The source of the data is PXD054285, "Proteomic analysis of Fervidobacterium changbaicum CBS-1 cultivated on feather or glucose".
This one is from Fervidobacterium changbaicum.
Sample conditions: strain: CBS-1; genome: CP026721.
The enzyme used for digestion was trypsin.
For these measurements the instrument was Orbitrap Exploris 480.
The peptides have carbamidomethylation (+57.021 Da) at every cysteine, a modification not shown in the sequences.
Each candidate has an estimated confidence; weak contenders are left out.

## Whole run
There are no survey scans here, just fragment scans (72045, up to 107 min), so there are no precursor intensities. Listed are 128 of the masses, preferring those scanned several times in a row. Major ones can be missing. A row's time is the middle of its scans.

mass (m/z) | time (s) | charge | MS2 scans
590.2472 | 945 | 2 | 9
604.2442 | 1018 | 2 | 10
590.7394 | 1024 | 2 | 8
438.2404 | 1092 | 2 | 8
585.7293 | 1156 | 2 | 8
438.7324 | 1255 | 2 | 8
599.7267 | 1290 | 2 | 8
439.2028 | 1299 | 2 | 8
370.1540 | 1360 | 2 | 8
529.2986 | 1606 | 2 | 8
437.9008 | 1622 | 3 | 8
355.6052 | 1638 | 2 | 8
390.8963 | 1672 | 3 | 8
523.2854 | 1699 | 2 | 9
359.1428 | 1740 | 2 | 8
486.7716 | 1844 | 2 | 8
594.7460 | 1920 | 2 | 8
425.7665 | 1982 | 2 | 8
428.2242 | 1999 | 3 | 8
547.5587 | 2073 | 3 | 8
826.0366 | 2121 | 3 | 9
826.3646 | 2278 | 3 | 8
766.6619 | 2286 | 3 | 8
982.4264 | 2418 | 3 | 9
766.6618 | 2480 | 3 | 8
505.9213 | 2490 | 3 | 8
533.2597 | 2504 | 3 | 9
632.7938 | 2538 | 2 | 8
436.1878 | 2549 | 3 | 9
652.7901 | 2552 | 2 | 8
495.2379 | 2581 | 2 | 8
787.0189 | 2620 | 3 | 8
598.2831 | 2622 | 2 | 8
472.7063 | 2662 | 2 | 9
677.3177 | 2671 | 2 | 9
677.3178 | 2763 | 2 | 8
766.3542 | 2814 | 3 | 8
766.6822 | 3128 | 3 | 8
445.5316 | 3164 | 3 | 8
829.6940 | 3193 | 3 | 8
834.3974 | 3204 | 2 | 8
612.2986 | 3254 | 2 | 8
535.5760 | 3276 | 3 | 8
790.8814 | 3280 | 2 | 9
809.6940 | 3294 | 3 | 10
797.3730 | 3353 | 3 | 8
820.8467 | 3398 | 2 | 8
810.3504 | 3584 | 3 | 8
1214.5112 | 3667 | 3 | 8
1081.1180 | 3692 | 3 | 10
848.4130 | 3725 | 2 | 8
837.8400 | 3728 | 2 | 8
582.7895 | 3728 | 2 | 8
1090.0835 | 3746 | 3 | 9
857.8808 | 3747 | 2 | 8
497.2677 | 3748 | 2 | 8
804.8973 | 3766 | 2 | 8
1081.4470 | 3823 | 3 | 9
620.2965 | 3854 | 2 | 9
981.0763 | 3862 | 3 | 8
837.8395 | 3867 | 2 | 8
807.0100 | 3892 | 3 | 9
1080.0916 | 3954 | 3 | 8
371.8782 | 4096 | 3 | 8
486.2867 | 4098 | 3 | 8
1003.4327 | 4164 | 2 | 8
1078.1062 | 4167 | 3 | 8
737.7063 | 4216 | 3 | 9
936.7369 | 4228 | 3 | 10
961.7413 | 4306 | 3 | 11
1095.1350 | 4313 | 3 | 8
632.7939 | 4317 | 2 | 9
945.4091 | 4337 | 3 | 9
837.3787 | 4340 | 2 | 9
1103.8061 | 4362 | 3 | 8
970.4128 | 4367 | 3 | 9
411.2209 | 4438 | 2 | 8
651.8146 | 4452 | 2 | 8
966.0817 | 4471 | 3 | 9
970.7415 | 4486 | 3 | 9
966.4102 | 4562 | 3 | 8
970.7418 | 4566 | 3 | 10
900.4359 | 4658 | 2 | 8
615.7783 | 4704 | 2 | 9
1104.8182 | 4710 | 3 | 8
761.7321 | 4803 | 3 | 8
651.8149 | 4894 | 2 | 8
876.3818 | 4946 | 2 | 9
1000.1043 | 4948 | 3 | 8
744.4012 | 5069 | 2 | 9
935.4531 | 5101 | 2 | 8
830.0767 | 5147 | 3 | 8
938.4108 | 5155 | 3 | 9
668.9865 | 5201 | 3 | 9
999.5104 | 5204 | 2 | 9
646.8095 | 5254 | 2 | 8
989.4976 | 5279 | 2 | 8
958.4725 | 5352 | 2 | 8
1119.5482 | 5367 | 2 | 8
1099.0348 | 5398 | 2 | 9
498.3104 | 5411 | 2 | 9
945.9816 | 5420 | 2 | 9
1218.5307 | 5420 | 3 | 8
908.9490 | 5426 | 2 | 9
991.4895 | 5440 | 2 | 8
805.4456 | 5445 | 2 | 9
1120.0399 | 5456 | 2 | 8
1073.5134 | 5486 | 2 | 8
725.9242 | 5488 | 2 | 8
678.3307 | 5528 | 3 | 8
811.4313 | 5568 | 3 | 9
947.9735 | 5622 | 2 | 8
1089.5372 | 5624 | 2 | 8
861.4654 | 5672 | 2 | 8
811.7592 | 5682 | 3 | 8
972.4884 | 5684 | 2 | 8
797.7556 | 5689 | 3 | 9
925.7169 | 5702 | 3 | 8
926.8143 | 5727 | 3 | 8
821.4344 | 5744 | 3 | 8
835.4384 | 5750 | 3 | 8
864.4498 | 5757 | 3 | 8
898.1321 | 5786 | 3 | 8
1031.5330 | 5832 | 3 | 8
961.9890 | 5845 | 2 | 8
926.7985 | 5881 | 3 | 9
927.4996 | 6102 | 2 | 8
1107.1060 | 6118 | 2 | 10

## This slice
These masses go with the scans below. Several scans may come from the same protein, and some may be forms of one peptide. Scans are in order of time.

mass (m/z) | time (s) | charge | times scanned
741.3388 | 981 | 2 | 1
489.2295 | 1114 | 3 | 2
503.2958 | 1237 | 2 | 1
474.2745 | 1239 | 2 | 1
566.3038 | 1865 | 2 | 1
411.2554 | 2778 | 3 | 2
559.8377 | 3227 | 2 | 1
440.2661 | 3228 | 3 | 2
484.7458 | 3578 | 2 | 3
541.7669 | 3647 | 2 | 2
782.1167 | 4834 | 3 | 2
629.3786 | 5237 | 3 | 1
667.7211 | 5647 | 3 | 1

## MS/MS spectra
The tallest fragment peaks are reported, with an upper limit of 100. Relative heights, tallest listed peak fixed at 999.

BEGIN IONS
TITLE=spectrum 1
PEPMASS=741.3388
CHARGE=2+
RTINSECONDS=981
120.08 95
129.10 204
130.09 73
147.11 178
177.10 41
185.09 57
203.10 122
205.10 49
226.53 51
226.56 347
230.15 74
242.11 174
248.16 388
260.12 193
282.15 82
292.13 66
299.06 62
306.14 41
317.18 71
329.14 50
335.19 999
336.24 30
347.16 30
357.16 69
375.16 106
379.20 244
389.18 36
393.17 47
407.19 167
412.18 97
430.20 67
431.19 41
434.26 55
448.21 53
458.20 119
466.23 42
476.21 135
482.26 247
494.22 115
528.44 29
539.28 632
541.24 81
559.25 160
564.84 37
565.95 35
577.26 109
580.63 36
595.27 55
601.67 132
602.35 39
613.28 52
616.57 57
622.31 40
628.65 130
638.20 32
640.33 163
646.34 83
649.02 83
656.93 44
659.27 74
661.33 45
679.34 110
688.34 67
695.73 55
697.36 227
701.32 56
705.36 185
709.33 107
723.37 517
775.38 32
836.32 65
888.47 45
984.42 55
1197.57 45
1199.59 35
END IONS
Peaks accounted for: 147.11 y1, 248.16 y2, 335.19 y3, 434.26 y4, 646.34 y6, 775.38 y7, 888.47 y8, 1197.57 y11, 836.32 b7, 129.10 y1-H2O, 130.09 y1-NH3, 230.15 y2-H2O, 317.18 y3-H2O, 458.20 b8-H2O++, 659.27 b12-H2O++, 709.33 precursor-CH4SO++
Assignment: M[Oxidation]HGDHIEPDVSTK
Posterior probability: 98%

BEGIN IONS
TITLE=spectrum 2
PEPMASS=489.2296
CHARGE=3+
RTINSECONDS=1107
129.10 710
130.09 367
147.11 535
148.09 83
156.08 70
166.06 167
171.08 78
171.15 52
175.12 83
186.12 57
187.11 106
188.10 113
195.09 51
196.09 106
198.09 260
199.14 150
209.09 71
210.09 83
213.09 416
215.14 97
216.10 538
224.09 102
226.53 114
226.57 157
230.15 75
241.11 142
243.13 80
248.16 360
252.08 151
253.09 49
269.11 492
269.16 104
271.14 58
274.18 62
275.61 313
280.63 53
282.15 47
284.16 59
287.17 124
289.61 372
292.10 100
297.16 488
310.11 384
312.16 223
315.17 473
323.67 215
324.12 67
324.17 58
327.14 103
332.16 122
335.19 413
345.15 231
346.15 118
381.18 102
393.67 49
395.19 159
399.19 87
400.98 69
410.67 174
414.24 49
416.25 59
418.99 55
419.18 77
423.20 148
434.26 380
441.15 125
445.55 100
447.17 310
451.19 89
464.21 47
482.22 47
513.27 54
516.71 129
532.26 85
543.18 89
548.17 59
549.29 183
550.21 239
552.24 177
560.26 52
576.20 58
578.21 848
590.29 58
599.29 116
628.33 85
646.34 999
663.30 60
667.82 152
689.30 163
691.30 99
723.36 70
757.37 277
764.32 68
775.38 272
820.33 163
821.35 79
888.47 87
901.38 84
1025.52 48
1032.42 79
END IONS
Against scan 1, the neutral mass is about 16.00 Da lighter. The peaks in common include that scan's y1, y2, y3, y4, y6, y7 and y8. Shifted by that mass: scan 1's b7 to 820.33.
Peaks accounted for: 147.11 y1, 248.16 y2, 335.19 y3, 434.26 y4, 549.29 y5, 646.34 y6, 323.67 y6++, 775.38 y7, 888.47 y8, 1025.52 y9, 513.27 y9++, 599.29 y11++, 667.82 y12++, 445.55 y12+++, 269.11 b2, 578.21 b5, 289.61 b5++, 691.30 b6, 346.15 b6++, 820.33 b7, 410.67 b7++, 1032.42 b9, 516.71 b9++, 129.10 y1-H2O, 130.09 y1-NH3, 230.15 y2-H2O, 416.25 y4-H2O, 532.26 y5-NH3, 628.33 y6-H2O, 757.37 y7-H2O, 590.29 y11-H2O++, 241.11 a2, 663.30 a6, 187.11 internal VS, 195.09 internal HG, 213.09 internal PD, 215.14 internal IE-CO, 243.13 internal IE, 310.11 internal HGD, 312.16 internal PDV, 399.19 internal PDVS, 423.20 internal GDHI, 447.17 internal HGDH
Assignment: MHGDHIEPDVSTK
Posterior probability: 99%

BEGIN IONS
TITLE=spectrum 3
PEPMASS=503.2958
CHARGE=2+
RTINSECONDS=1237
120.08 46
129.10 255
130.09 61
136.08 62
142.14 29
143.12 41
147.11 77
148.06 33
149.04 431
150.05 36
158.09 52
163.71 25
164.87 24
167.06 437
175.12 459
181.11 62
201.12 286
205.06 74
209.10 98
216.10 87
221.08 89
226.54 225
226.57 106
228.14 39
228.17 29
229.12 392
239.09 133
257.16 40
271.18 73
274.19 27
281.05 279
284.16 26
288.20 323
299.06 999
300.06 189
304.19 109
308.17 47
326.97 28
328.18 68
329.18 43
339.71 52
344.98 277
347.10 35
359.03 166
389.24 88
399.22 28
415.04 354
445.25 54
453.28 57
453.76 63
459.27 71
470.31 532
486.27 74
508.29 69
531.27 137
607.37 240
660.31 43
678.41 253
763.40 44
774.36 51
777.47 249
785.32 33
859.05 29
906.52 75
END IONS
Peaks accounted for: 175.12 y1, 274.19 y2, 470.31 y4, 607.37 y5, 304.19 y5++, 678.41 y6, 339.71 y6++, 777.47 y7, 389.24 y7++, 906.52 y8, 453.76 y8++, 229.12 b2, 328.18 b3, 399.22 b4, 158.09 y1-NH3, 257.16 y2-NH3, 453.28 y4-NH3, 445.25 y8-NH3++, 201.12 a2, 308.17 internal VAH
Assignment: VEVAHPVVR
Posterior probability: 99%

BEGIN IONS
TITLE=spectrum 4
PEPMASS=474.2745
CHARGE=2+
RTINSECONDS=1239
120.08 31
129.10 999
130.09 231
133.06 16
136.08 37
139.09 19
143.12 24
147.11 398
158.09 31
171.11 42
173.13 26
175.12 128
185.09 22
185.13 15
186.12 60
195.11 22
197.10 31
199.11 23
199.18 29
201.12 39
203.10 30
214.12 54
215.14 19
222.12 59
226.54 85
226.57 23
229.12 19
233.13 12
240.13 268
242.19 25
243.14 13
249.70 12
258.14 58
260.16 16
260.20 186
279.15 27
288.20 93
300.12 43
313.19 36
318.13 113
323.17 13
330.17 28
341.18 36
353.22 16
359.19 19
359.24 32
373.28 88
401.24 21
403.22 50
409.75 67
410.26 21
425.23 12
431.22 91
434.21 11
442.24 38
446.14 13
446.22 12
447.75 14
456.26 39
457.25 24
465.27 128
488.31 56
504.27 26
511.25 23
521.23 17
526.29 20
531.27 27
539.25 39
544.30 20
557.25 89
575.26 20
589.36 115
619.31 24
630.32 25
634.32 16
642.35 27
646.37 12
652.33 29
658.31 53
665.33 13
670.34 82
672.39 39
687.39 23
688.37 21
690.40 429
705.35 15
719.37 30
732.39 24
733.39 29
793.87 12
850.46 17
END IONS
Peaks accounted for: 147.11 y1, 260.20 y2, 373.28 y3, 488.31 y4, 589.36 y5, 690.40 y6, 409.75 y7++, 258.14 b2, 359.19 b3, 575.26 b5, 129.10 y1-H2O, 130.09 y1-NH3, 242.19 y2-H2O, 672.39 y6-H2O, 401.24 y7-NH3++, 240.13 b2-H2O, 341.18 b3-H2O, 557.25 b5-H2O, 670.34 b6-H2O, 465.27 precursor-H2O++, 185.09 internal TT-H2O, 203.10 internal TT, 300.12 internal TTD-H2O, 318.13 internal TTD, 330.17 internal TDI, 431.22 internal TTDI, 446.22 internal KTTD
Assignment: EKTTDILK
Posterior probability: 99%

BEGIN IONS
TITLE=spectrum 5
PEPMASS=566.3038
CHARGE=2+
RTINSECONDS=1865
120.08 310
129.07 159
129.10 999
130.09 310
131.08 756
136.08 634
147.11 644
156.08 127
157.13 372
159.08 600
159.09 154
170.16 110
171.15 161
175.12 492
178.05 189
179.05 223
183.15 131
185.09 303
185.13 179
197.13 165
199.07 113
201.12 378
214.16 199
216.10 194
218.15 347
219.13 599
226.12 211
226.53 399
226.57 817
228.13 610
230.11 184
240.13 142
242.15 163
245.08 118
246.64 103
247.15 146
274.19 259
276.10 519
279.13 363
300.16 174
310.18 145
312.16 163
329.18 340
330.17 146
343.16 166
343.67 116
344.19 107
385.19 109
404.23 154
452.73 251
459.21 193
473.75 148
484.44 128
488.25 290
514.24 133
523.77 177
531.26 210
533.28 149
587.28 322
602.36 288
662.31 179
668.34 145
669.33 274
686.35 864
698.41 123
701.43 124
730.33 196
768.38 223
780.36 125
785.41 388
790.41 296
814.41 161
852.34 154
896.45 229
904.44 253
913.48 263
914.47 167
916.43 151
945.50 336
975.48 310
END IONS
Peaks accounted for: 219.13 y2, 216.10 b2, 344.19 b3, 459.21 b4, 587.28 b5, 686.35 b6, 343.67 b6++, 785.41 b7, 913.48 b8, 201.12 y2-H2O, 329.18 y3-H2O, 199.07 b2-NH3, 668.34 b6-H2O, 669.33 b6-NH3, 768.38 b7-NH3, 896.45 b8-NH3, 343.16 internal DQV
Assignment: TNKDQVVQLS
Posterior probability: 99%

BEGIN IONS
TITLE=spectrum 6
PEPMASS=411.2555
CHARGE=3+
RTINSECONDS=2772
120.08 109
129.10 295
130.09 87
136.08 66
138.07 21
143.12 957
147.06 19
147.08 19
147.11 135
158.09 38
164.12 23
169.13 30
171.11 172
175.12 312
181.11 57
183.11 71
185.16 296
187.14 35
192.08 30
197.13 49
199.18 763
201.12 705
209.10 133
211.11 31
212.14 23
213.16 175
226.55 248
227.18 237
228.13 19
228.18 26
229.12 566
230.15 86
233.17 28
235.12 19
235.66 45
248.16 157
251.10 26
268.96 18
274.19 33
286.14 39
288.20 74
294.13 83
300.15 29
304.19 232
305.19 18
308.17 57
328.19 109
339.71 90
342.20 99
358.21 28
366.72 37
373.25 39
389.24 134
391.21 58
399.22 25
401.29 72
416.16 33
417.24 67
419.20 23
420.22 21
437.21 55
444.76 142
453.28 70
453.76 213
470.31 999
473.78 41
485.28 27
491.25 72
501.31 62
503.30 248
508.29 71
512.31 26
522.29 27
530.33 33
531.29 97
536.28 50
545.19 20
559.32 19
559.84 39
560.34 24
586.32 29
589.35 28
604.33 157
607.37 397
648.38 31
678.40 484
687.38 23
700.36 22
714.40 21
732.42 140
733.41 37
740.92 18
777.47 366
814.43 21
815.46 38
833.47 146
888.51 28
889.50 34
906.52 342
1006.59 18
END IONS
Against scan 3, the neutral mass is about 226.17 Da heavier. Recurring here: that scan's y5, y5++, y6, y6++, y7, y7++, y8 and y8++.
Peaks accounted for: 175.12 y1, 274.19 y2, 373.25 y3, 470.31 y4, 235.66 y4++, 607.37 y5, 304.19 y5++, 678.40 y6, 339.71 y6++, 777.47 y7, 389.24 y7++, 906.52 y8, 453.76 y8++, 503.30 y9++, 227.18 b2, 158.09 y1-NH3, 453.28 y4-NH3, 889.50 y8-NH3, 444.76 y8-H2O++, 199.18 a2, 143.12 internal VA-CO, 169.13 internal PV-CO, 171.11 internal VA, 181.11 internal AH-CO, 185.16 internal LV-CO, 197.13 internal PV, 201.12 internal VE-CO, 209.10 internal AH, 211.11 internal VE-H2O, 213.16 internal LV, 229.12 internal VE, 235.12 internal HP, 300.15 internal EVA, 308.17 internal VAH, 328.19 internal VEV, 342.20 internal LVE, 399.22 internal VEVA, 437.21 internal EVAH, 228.18 b2 M+1
Assignment: ILVEVAHPVVR
Posterior probability: 99%

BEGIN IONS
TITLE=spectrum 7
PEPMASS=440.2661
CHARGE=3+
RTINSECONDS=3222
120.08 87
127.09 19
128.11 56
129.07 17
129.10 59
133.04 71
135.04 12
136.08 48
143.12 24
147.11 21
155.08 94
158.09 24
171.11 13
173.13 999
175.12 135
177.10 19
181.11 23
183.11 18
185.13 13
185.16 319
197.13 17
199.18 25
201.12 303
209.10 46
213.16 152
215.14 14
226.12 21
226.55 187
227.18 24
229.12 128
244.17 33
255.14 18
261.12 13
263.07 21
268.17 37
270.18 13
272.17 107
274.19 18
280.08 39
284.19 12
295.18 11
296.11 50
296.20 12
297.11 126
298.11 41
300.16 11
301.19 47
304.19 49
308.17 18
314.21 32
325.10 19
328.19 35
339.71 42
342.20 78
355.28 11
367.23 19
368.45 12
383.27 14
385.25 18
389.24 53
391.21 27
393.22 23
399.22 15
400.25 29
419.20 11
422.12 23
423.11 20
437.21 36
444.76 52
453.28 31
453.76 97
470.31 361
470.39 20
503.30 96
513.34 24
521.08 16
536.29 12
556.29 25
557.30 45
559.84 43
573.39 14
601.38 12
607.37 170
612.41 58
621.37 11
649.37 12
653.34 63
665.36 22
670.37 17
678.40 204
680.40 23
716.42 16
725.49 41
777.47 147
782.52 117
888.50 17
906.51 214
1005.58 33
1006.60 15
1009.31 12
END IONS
Relative to scan 6, this peptide measures about 87.03 Da heavier. The peaks in common include scan 6's y5++, y6, y6++, y7, y7++, y8, y8++ and y9++. Shifted by that mass: that scan's b2 to 314.21 (b3 here).
Peaks accounted for: 175.12 y1, 274.19 y2, 470.31 y4, 607.37 y5, 304.19 y5++, 678.40 y6, 339.71 y6++, 777.47 y7, 389.24 y7++, 906.51 y8, 453.76 y8++, 1005.58 y9, 503.30 y9++, 559.84 y10++, 201.12 b2, 314.21 b3, 158.09 y1-NH3, 453.28 y4-NH3, 888.50 y8-H2O, 444.76 y8-H2O++, 183.11 b2-H2O, 296.20 b3-H2O, 173.13 a2, 143.12 internal VA-CO, 171.11 internal VA, 181.11 internal AH-CO, 185.16 internal LV-CO, 197.13 internal PV, 199.18 internal IL-CO, 209.10 internal AH, 213.16 internal LV, 227.18 internal IL, 229.12 internal VE, 300.16 internal EVA, 308.17 internal VAH, 328.19 internal VEV, 342.20 internal LVE, 399.22 internal VEVA, 437.21 internal EVAH
Assignment: SILVEVAHPVVR
Posterior probability: 99%

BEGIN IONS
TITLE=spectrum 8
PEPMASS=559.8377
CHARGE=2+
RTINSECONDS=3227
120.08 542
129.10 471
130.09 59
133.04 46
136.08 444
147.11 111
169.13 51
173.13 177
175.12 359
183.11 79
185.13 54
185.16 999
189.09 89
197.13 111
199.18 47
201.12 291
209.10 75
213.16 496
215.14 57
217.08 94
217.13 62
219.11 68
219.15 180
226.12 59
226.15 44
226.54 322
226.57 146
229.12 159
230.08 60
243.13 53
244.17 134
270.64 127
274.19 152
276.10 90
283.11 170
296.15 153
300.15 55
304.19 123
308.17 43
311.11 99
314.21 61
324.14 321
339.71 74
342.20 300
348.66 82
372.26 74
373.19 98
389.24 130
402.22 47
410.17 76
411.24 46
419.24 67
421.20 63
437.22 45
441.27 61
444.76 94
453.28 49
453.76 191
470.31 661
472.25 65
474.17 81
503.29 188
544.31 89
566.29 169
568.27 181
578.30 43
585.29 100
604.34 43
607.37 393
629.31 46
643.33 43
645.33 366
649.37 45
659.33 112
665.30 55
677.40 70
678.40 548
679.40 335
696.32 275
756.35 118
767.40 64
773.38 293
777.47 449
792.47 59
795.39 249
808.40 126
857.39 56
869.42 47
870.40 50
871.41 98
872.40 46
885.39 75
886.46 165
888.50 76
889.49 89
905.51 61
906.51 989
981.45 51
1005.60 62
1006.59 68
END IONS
Compared with scan 3, the neutral mass is about 113.08 Da heavier. Recurring here: that scan's y5, y5++, y6, y6++, y7, y7++, y8 and y8++. Shifted by that mass: that scan's b2 to 342.20 (b3 here), b3 to 441.27 (b4 here).
Peaks accounted for: 175.12 y1, 274.19 y2, 470.31 y4, 607.37 y5, 304.19 y5++, 678.40 y6, 339.71 y6++, 777.47 y7, 389.24 y7++, 906.51 y8, 453.76 y8++, 503.29 y9++, 213.16 b2, 342.20 b3, 441.27 b4, 649.37 b6, 453.28 y4-NH3, 888.50 y8-H2O, 889.49 y8-NH3, 444.76 y8-H2O++, 185.16 a2, 314.21 a3, 169.13 internal PV-CO, 197.13 internal PV, 201.12 internal VE-CO, 209.10 internal AH, 229.12 internal VE, 300.15 internal EVA, 308.17 internal VAH, 437.22 internal EVAH
Assignment: LVEVAHPVVR
Posterior probability: 99%

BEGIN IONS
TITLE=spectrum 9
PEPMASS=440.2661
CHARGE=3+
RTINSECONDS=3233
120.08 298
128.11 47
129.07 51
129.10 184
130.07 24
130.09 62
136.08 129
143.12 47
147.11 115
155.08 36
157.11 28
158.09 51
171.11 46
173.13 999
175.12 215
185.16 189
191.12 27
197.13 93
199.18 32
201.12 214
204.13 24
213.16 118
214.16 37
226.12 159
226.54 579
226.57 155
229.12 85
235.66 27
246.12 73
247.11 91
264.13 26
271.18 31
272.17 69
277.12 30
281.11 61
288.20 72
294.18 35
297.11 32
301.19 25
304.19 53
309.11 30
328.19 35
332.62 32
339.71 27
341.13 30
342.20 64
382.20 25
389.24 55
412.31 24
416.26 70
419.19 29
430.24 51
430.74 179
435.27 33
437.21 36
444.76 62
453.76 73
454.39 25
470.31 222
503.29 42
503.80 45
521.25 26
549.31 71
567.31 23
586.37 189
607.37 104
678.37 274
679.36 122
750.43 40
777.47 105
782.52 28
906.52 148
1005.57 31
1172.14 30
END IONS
Same precursor as scan 7 and at about the same time. Recurring here: scan 7's y5++, y6++, y7, y7++, y8, y8++, y9 and y9++.
Peaks accounted for: 175.12 y1, 470.31 y4, 235.66 y4++, 607.37 y5, 304.19 y5++, 339.71 y6++, 777.47 y7, 389.24 y7++, 906.52 y8, 453.76 y8++, 1005.57 y9, 503.29 y9++, 201.12 b2, 157.11 y1-H2O, 158.09 y1-NH3, 444.76 y8-H2O++, 173.13 a2, 328.19 internal VEV, 342.20 internal LVE, 437.21 internal EVAH
Assignment: SILVEVAHPVVR
Posterior probability: 99%

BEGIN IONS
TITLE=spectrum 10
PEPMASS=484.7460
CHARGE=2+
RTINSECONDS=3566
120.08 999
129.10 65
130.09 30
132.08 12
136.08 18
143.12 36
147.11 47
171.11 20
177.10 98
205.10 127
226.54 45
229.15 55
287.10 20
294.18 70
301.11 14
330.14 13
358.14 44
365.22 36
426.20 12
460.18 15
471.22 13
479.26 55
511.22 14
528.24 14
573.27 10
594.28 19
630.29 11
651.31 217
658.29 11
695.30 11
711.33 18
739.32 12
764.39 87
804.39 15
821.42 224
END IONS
Peaks accounted for: 147.11 y1, 294.18 y2, 365.22 y3, 479.26 y4, 594.28 y5, 651.31 y6, 764.39 y7, 821.42 y8, 205.10 b2, 129.10 y1-H2O, 130.09 y1-NH3, 804.39 y8-NH3, 177.10 a2, 143.12 internal GL-CO, 171.11 internal GL, 287.10 internal GDN, 301.11 internal DNA, 358.14 internal GDNA, 120.08 imm. F
Assignment: FGLGDNAFK
Posterior probability: 99%

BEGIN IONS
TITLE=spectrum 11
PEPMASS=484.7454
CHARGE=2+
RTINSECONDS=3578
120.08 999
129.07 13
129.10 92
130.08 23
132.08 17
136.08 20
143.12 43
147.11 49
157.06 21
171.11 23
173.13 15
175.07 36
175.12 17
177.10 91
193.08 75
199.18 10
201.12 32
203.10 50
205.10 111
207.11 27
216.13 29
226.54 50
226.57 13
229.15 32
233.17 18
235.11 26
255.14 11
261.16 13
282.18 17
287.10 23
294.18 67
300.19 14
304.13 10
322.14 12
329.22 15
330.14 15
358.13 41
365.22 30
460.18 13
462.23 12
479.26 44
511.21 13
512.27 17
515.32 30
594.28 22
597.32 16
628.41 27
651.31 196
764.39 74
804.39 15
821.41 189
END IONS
Same precursor as scan 10 and at about the same time. Recurring here: scan 10's b2, y1, y2, y3, y4, y6, y7 and y8.
Peaks accounted for: 147.11 y1, 294.18 y2, 365.22 y3, 479.26 y4, 651.31 y6, 764.39 y7, 821.41 y8, 205.10 b2, 129.10 y1-H2O, 130.08 y1-NH3, 462.23 y4-NH3, 804.39 y8-NH3, 177.10 a2, 143.12 internal GL-CO, 171.11 internal GL, 287.10 internal GDN, 358.13 internal GDNA, 120.08 imm. F
Assignment: FGLGDNAFK
Posterior probability: 99%

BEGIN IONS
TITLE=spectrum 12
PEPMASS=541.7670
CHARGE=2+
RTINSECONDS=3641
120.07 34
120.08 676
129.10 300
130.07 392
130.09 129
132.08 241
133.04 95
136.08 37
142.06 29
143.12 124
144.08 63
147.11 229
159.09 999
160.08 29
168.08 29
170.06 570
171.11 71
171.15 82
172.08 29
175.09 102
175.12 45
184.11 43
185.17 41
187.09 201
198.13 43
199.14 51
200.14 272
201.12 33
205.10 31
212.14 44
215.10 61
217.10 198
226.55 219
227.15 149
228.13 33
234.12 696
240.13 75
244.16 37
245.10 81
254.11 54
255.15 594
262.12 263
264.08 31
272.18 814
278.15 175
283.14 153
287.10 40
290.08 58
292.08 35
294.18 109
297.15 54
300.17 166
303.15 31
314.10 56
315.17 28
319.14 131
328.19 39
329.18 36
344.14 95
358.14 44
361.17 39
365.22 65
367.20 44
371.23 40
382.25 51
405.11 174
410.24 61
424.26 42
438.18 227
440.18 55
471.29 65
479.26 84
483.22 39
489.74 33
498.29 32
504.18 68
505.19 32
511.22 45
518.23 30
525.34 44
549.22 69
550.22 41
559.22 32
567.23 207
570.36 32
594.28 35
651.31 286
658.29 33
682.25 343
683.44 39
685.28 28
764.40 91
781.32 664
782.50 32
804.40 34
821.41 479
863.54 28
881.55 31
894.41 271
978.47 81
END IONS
Relative to scan 10, this peptide measures about 114.04 Da heavier. Shared peaks include scan 10's y1, y2, y3, y4, y5, y6, y7 and y8. Moved by the same mass: that scan's b2 to 319.14 (b3 here).
Peaks accounted for: 147.11 y1, 294.18 y2, 365.22 y3, 479.26 y4, 594.28 y5, 651.31 y6, 764.40 y7, 821.41 y8, 262.12 b2, 319.14 b3, 129.10 y1-H2O, 130.09 y1-NH3, 804.40 y8-NH3, 245.10 b2-NH3, 234.12 a2, 228.13 internal GLG, 287.10 internal GDN, 358.14 internal GDNA, 120.08 imm. F
Assignment: NFGLGDNAFK
Posterior probability: 99%

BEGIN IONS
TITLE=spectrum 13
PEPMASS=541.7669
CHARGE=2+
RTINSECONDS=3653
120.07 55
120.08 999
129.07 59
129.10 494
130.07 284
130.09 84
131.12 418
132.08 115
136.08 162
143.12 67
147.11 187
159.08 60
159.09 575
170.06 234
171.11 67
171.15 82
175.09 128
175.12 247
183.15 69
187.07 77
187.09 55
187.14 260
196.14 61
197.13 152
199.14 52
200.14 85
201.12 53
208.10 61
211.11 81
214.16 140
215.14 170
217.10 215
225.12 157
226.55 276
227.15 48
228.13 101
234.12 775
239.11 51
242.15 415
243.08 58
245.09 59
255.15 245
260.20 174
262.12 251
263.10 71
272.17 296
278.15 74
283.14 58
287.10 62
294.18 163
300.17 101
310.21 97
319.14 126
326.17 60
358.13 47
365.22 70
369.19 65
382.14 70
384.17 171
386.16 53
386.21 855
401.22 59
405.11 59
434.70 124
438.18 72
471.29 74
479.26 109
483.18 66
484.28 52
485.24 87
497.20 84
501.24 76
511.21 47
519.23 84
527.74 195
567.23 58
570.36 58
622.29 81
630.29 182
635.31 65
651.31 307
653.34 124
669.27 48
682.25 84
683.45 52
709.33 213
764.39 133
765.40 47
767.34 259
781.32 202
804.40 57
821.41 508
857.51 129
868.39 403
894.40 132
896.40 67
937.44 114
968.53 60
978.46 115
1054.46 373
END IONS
Same precursor as scan 12 and at about the same time. The peaks in common include scan 12's b3, y1, y2, y3, y4, y6, y7 and y8.
Peaks accounted for: 147.11 y1, 294.18 y2, 365.22 y3, 479.26 y4, 651.31 y6, 764.39 y7, 821.41 y8, 262.12 b2, 319.14 b3, 129.10 y1-H2O, 130.09 y1-NH3, 245.09 b2-NH3, 234.12 a2, 228.13 internal GLG, 287.10 internal GDN, 358.13 internal GDNA, 120.08 imm. F
Assignment: NFGLGDNAFK
Posterior probability: 99%

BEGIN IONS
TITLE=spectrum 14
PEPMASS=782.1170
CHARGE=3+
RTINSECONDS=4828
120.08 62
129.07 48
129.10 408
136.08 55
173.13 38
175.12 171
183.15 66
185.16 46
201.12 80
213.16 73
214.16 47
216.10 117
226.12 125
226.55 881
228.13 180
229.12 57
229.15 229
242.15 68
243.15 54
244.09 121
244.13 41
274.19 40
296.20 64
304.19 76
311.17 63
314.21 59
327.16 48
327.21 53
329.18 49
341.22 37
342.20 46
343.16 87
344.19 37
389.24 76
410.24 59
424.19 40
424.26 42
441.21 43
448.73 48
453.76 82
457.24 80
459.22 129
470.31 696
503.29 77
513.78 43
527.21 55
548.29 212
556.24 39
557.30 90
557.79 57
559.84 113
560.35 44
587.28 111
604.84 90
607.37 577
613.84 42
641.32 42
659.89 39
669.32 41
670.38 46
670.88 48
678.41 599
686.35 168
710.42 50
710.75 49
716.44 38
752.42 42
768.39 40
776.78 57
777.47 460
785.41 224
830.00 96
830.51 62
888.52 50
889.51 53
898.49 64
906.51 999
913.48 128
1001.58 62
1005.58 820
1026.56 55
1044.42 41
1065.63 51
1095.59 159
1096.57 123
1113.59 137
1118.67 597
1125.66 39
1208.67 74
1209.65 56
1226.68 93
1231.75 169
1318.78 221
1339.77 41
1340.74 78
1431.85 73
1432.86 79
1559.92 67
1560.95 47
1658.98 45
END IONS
Relative to scan 7, the neutral mass is about 1025.55 Da heavier. Recurring here: scan 7's y6, y7, y7++, y8, y8++, y9, y9++ and y10++. Shifted by that mass: that scan's b2 to 1226.68 (b11 here), b3 to 1339.77 (b12 here).
Peaks accounted for: 175.12 y1, 274.19 y2, 470.31 y4, 607.37 y5, 304.19 y5++, 678.41 y6, 777.47 y7, 389.24 y7++, 906.51 y8, 453.76 y8++, 1005.58 y9, 503.29 y9++, 1118.67 y10, 559.84 y10++, 1231.75 y11, 1318.78 y12, 659.89 y12++, 1431.85 y13, 716.44 y13++, 1559.92 y14, 1658.98 y15, 830.00 y15++, 710.42 y19+++, 216.10 b2, 344.19 b3, 459.22 b4, 587.28 b5, 686.35 b6, 785.41 b7, 913.48 b8, 457.24 b8++, 1026.56 b9, 513.78 b9++, 1113.59 b10, 557.30 b10++, 1226.68 b11, 613.84 b11++, 1339.77 b12, 670.38 b12++, 888.52 y8-H2O, 327.16 b3-NH3, 441.21 b4-H2O, 669.32 b6-NH3, 768.39 b7-NH3, 448.73 b8-NH3++, 1095.59 b10-H2O, 1096.57 b10-NH3, 548.29 b10-H2O++, 1208.67 b11-H2O, 1209.65 b11-NH3, 604.84 b11-H2O++, 173.13 internal LS-CO, 185.16 internal LV-CO, 201.12 internal LS, 213.16 internal LV, 214.16 internal QL-CO, 228.13 internal QV, 229.12 internal VE, 242.15 internal QL, 243.15 internal NK, 244.09 internal DQ, 296.20 internal PVV, 311.17 internal QLS-H2O, 314.21 internal LSI, 329.18 internal QLS, 341.22 internal VQL, 342.20 internal LVE, 343.16 internal DQV, 670.88 b12++ M+1, 1432.86 y13 M+1
Assignment: TNKDQVVQLSILVEVAHPVVR
Posterior probability: 99%

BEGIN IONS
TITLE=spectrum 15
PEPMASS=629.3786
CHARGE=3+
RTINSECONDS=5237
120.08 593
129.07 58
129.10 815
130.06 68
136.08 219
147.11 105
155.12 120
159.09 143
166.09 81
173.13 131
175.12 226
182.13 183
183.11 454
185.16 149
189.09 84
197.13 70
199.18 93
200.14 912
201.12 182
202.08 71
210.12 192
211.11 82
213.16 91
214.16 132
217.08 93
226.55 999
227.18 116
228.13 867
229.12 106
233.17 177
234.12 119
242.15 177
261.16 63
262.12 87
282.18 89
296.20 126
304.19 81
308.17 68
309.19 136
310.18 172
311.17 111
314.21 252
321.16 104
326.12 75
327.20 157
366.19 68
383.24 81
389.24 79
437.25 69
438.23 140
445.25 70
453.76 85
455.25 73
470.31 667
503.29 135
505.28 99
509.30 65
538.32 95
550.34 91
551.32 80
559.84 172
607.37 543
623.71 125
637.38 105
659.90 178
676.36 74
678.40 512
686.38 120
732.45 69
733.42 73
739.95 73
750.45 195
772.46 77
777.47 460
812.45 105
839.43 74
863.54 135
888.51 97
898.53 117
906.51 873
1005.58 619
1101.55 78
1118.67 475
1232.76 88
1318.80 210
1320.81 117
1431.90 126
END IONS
Relative to scan 14, this peptide measures about 458.22 Da lighter. Shared peaks include that scan's y8, y8++, y9, y9++, y10, y10++, y12 and y12++. Shifted by that mass: that scan's b6 to 228.13 (b2 here), b7 to 327.20 (b3 here).
Peaks accounted for: 175.12 y1, 470.31 y4, 607.37 y5, 304.19 y5++, 678.40 y6, 777.47 y7, 389.24 y7++, 906.51 y8, 453.76 y8++, 1005.58 y9, 503.29 y9++, 1118.67 y10, 559.84 y10++, 1318.80 y12, 659.90 y12++, 228.13 b2, 327.20 b3, 455.25 b4, 888.51 y8-H2O, 445.25 y8-NH3++, 210.12 b2-H2O, 211.11 b2-NH3, 309.19 b3-H2O, 310.18 b3-NH3, 437.25 b4-H2O, 438.23 b4-NH3, 550.34 b5-H2O, 551.32 b5-NH3, 637.38 b6-H2O, 750.45 b7-H2O, 863.54 b8-H2O, 200.14 a2, 623.71 precursor-NH3+++, 173.13 internal LS-CO, 183.11 internal LS-H2O, 185.16 internal LV-CO, 197.13 internal PV, 199.18 internal IL-CO, 201.12 internal LS, 213.16 internal LV, 214.16 internal QL-CO, 227.18 internal IL, 229.12 internal VE, 242.15 internal QL, 296.20 internal PVV, 308.17 internal VAH, 314.21 internal LSI
Assignment: QVVQLSILVEVAHPVVR
Posterior probability: 99%

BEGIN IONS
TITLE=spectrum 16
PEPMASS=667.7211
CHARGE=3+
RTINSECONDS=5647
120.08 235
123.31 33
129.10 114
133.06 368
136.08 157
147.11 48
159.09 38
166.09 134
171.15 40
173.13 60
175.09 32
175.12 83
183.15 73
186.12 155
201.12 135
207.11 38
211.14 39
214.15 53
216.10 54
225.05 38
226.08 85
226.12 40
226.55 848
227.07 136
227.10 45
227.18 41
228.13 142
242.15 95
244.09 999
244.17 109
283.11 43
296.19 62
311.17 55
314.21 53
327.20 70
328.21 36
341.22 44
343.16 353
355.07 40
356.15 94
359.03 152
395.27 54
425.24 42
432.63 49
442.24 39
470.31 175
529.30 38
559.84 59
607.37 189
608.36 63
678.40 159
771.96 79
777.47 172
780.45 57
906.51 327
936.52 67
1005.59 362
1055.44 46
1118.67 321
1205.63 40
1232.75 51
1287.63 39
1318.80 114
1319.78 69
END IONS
Against scan 15, the neutral mass is about 115.03 Da heavier. Recurring here: that scan's y5, y6, y7, y8, y9, y10, y10++ and y12. Moved by the same mass: that scan's b2 to 343.16 (b3 here).
Peaks accounted for: 175.12 y1, 470.31 y4, 607.37 y5, 678.40 y6, 777.47 y7, 906.51 y8, 1005.59 y9, 1118.67 y10, 559.84 y10++, 1318.80 y12, 244.09 b2, 343.16 b3, 771.96 y14-NH3++, 226.08 b2-H2O, 227.07 b2-NH3, 216.10 a2, 173.13 internal LS-CO, 201.12 internal LS, 214.15 internal QL-CO, 227.18 internal IL, 228.13 internal QV, 242.15 internal QL, 296.19 internal PVV, 314.21 internal LSI, 327.20 internal QVV, 341.22 internal VQL
Assignment: DQVVQLSILVEVAHPVVR
Posterior probability: 99%

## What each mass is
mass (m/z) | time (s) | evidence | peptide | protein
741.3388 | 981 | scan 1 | M[Oxidation]HGDHIEPDVSTK | DUF4438 domain-containing protein (A0AAE5XDD6)
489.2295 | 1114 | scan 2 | MHGDHIEPDVSTK | DUF4438 domain-containing protein (A0AAE5XDD6)
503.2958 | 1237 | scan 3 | VEVAHPVVR | DUF4438 domain-containing protein (A0AAE5XDD6)
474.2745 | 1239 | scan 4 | EKTTDILK | DUF4438 domain-containing protein (A0AAE5XDD6)
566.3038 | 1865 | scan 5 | TNKDQVVQLS | DUF4438 domain-containing protein (A0AAE5XDD6)
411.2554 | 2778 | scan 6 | ILVEVAHPVVR | DUF4438 domain-containing protein (A0AAE5XDD6)
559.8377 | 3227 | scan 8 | LVEVAHPVVR | DUF4438 domain-containing protein (A0AAE5XDD6)
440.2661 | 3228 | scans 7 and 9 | SILVEVAHPVVR | DUF4438 domain-containing protein (A0AAE5XDD6)
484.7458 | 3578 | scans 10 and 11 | FGLGDNAFK | DUF4438 domain-containing protein (A0AAE5XDD6)
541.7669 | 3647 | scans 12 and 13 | NFGLGDNAFK | DUF4438 domain-containing protein (A0AAE5XDD6)
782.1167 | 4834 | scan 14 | TNKDQVVQLSILVEVAHPVVR | DUF4438 domain-containing protein (A0AAE5XDD6)
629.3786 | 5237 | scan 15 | QVVQLSILVEVAHPVVR | DUF4438 domain-containing protein (A0AAE5XDD6)
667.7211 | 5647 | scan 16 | DQVVQLSILVEVAHPVVR | DUF4438 domain-containing protein (A0AAE5XDD6)

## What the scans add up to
- Scans 1, 2, 3, 4, 5, 6, 7, 8, 9, 10, 11, 12, 13, 14, 15 and 16: 12 peptides of DUF4438 domain-containing protein (CBS1_09880, A0AAE5XDD6). These scans cover residues 7-35 and 57-79 of its 294 residues.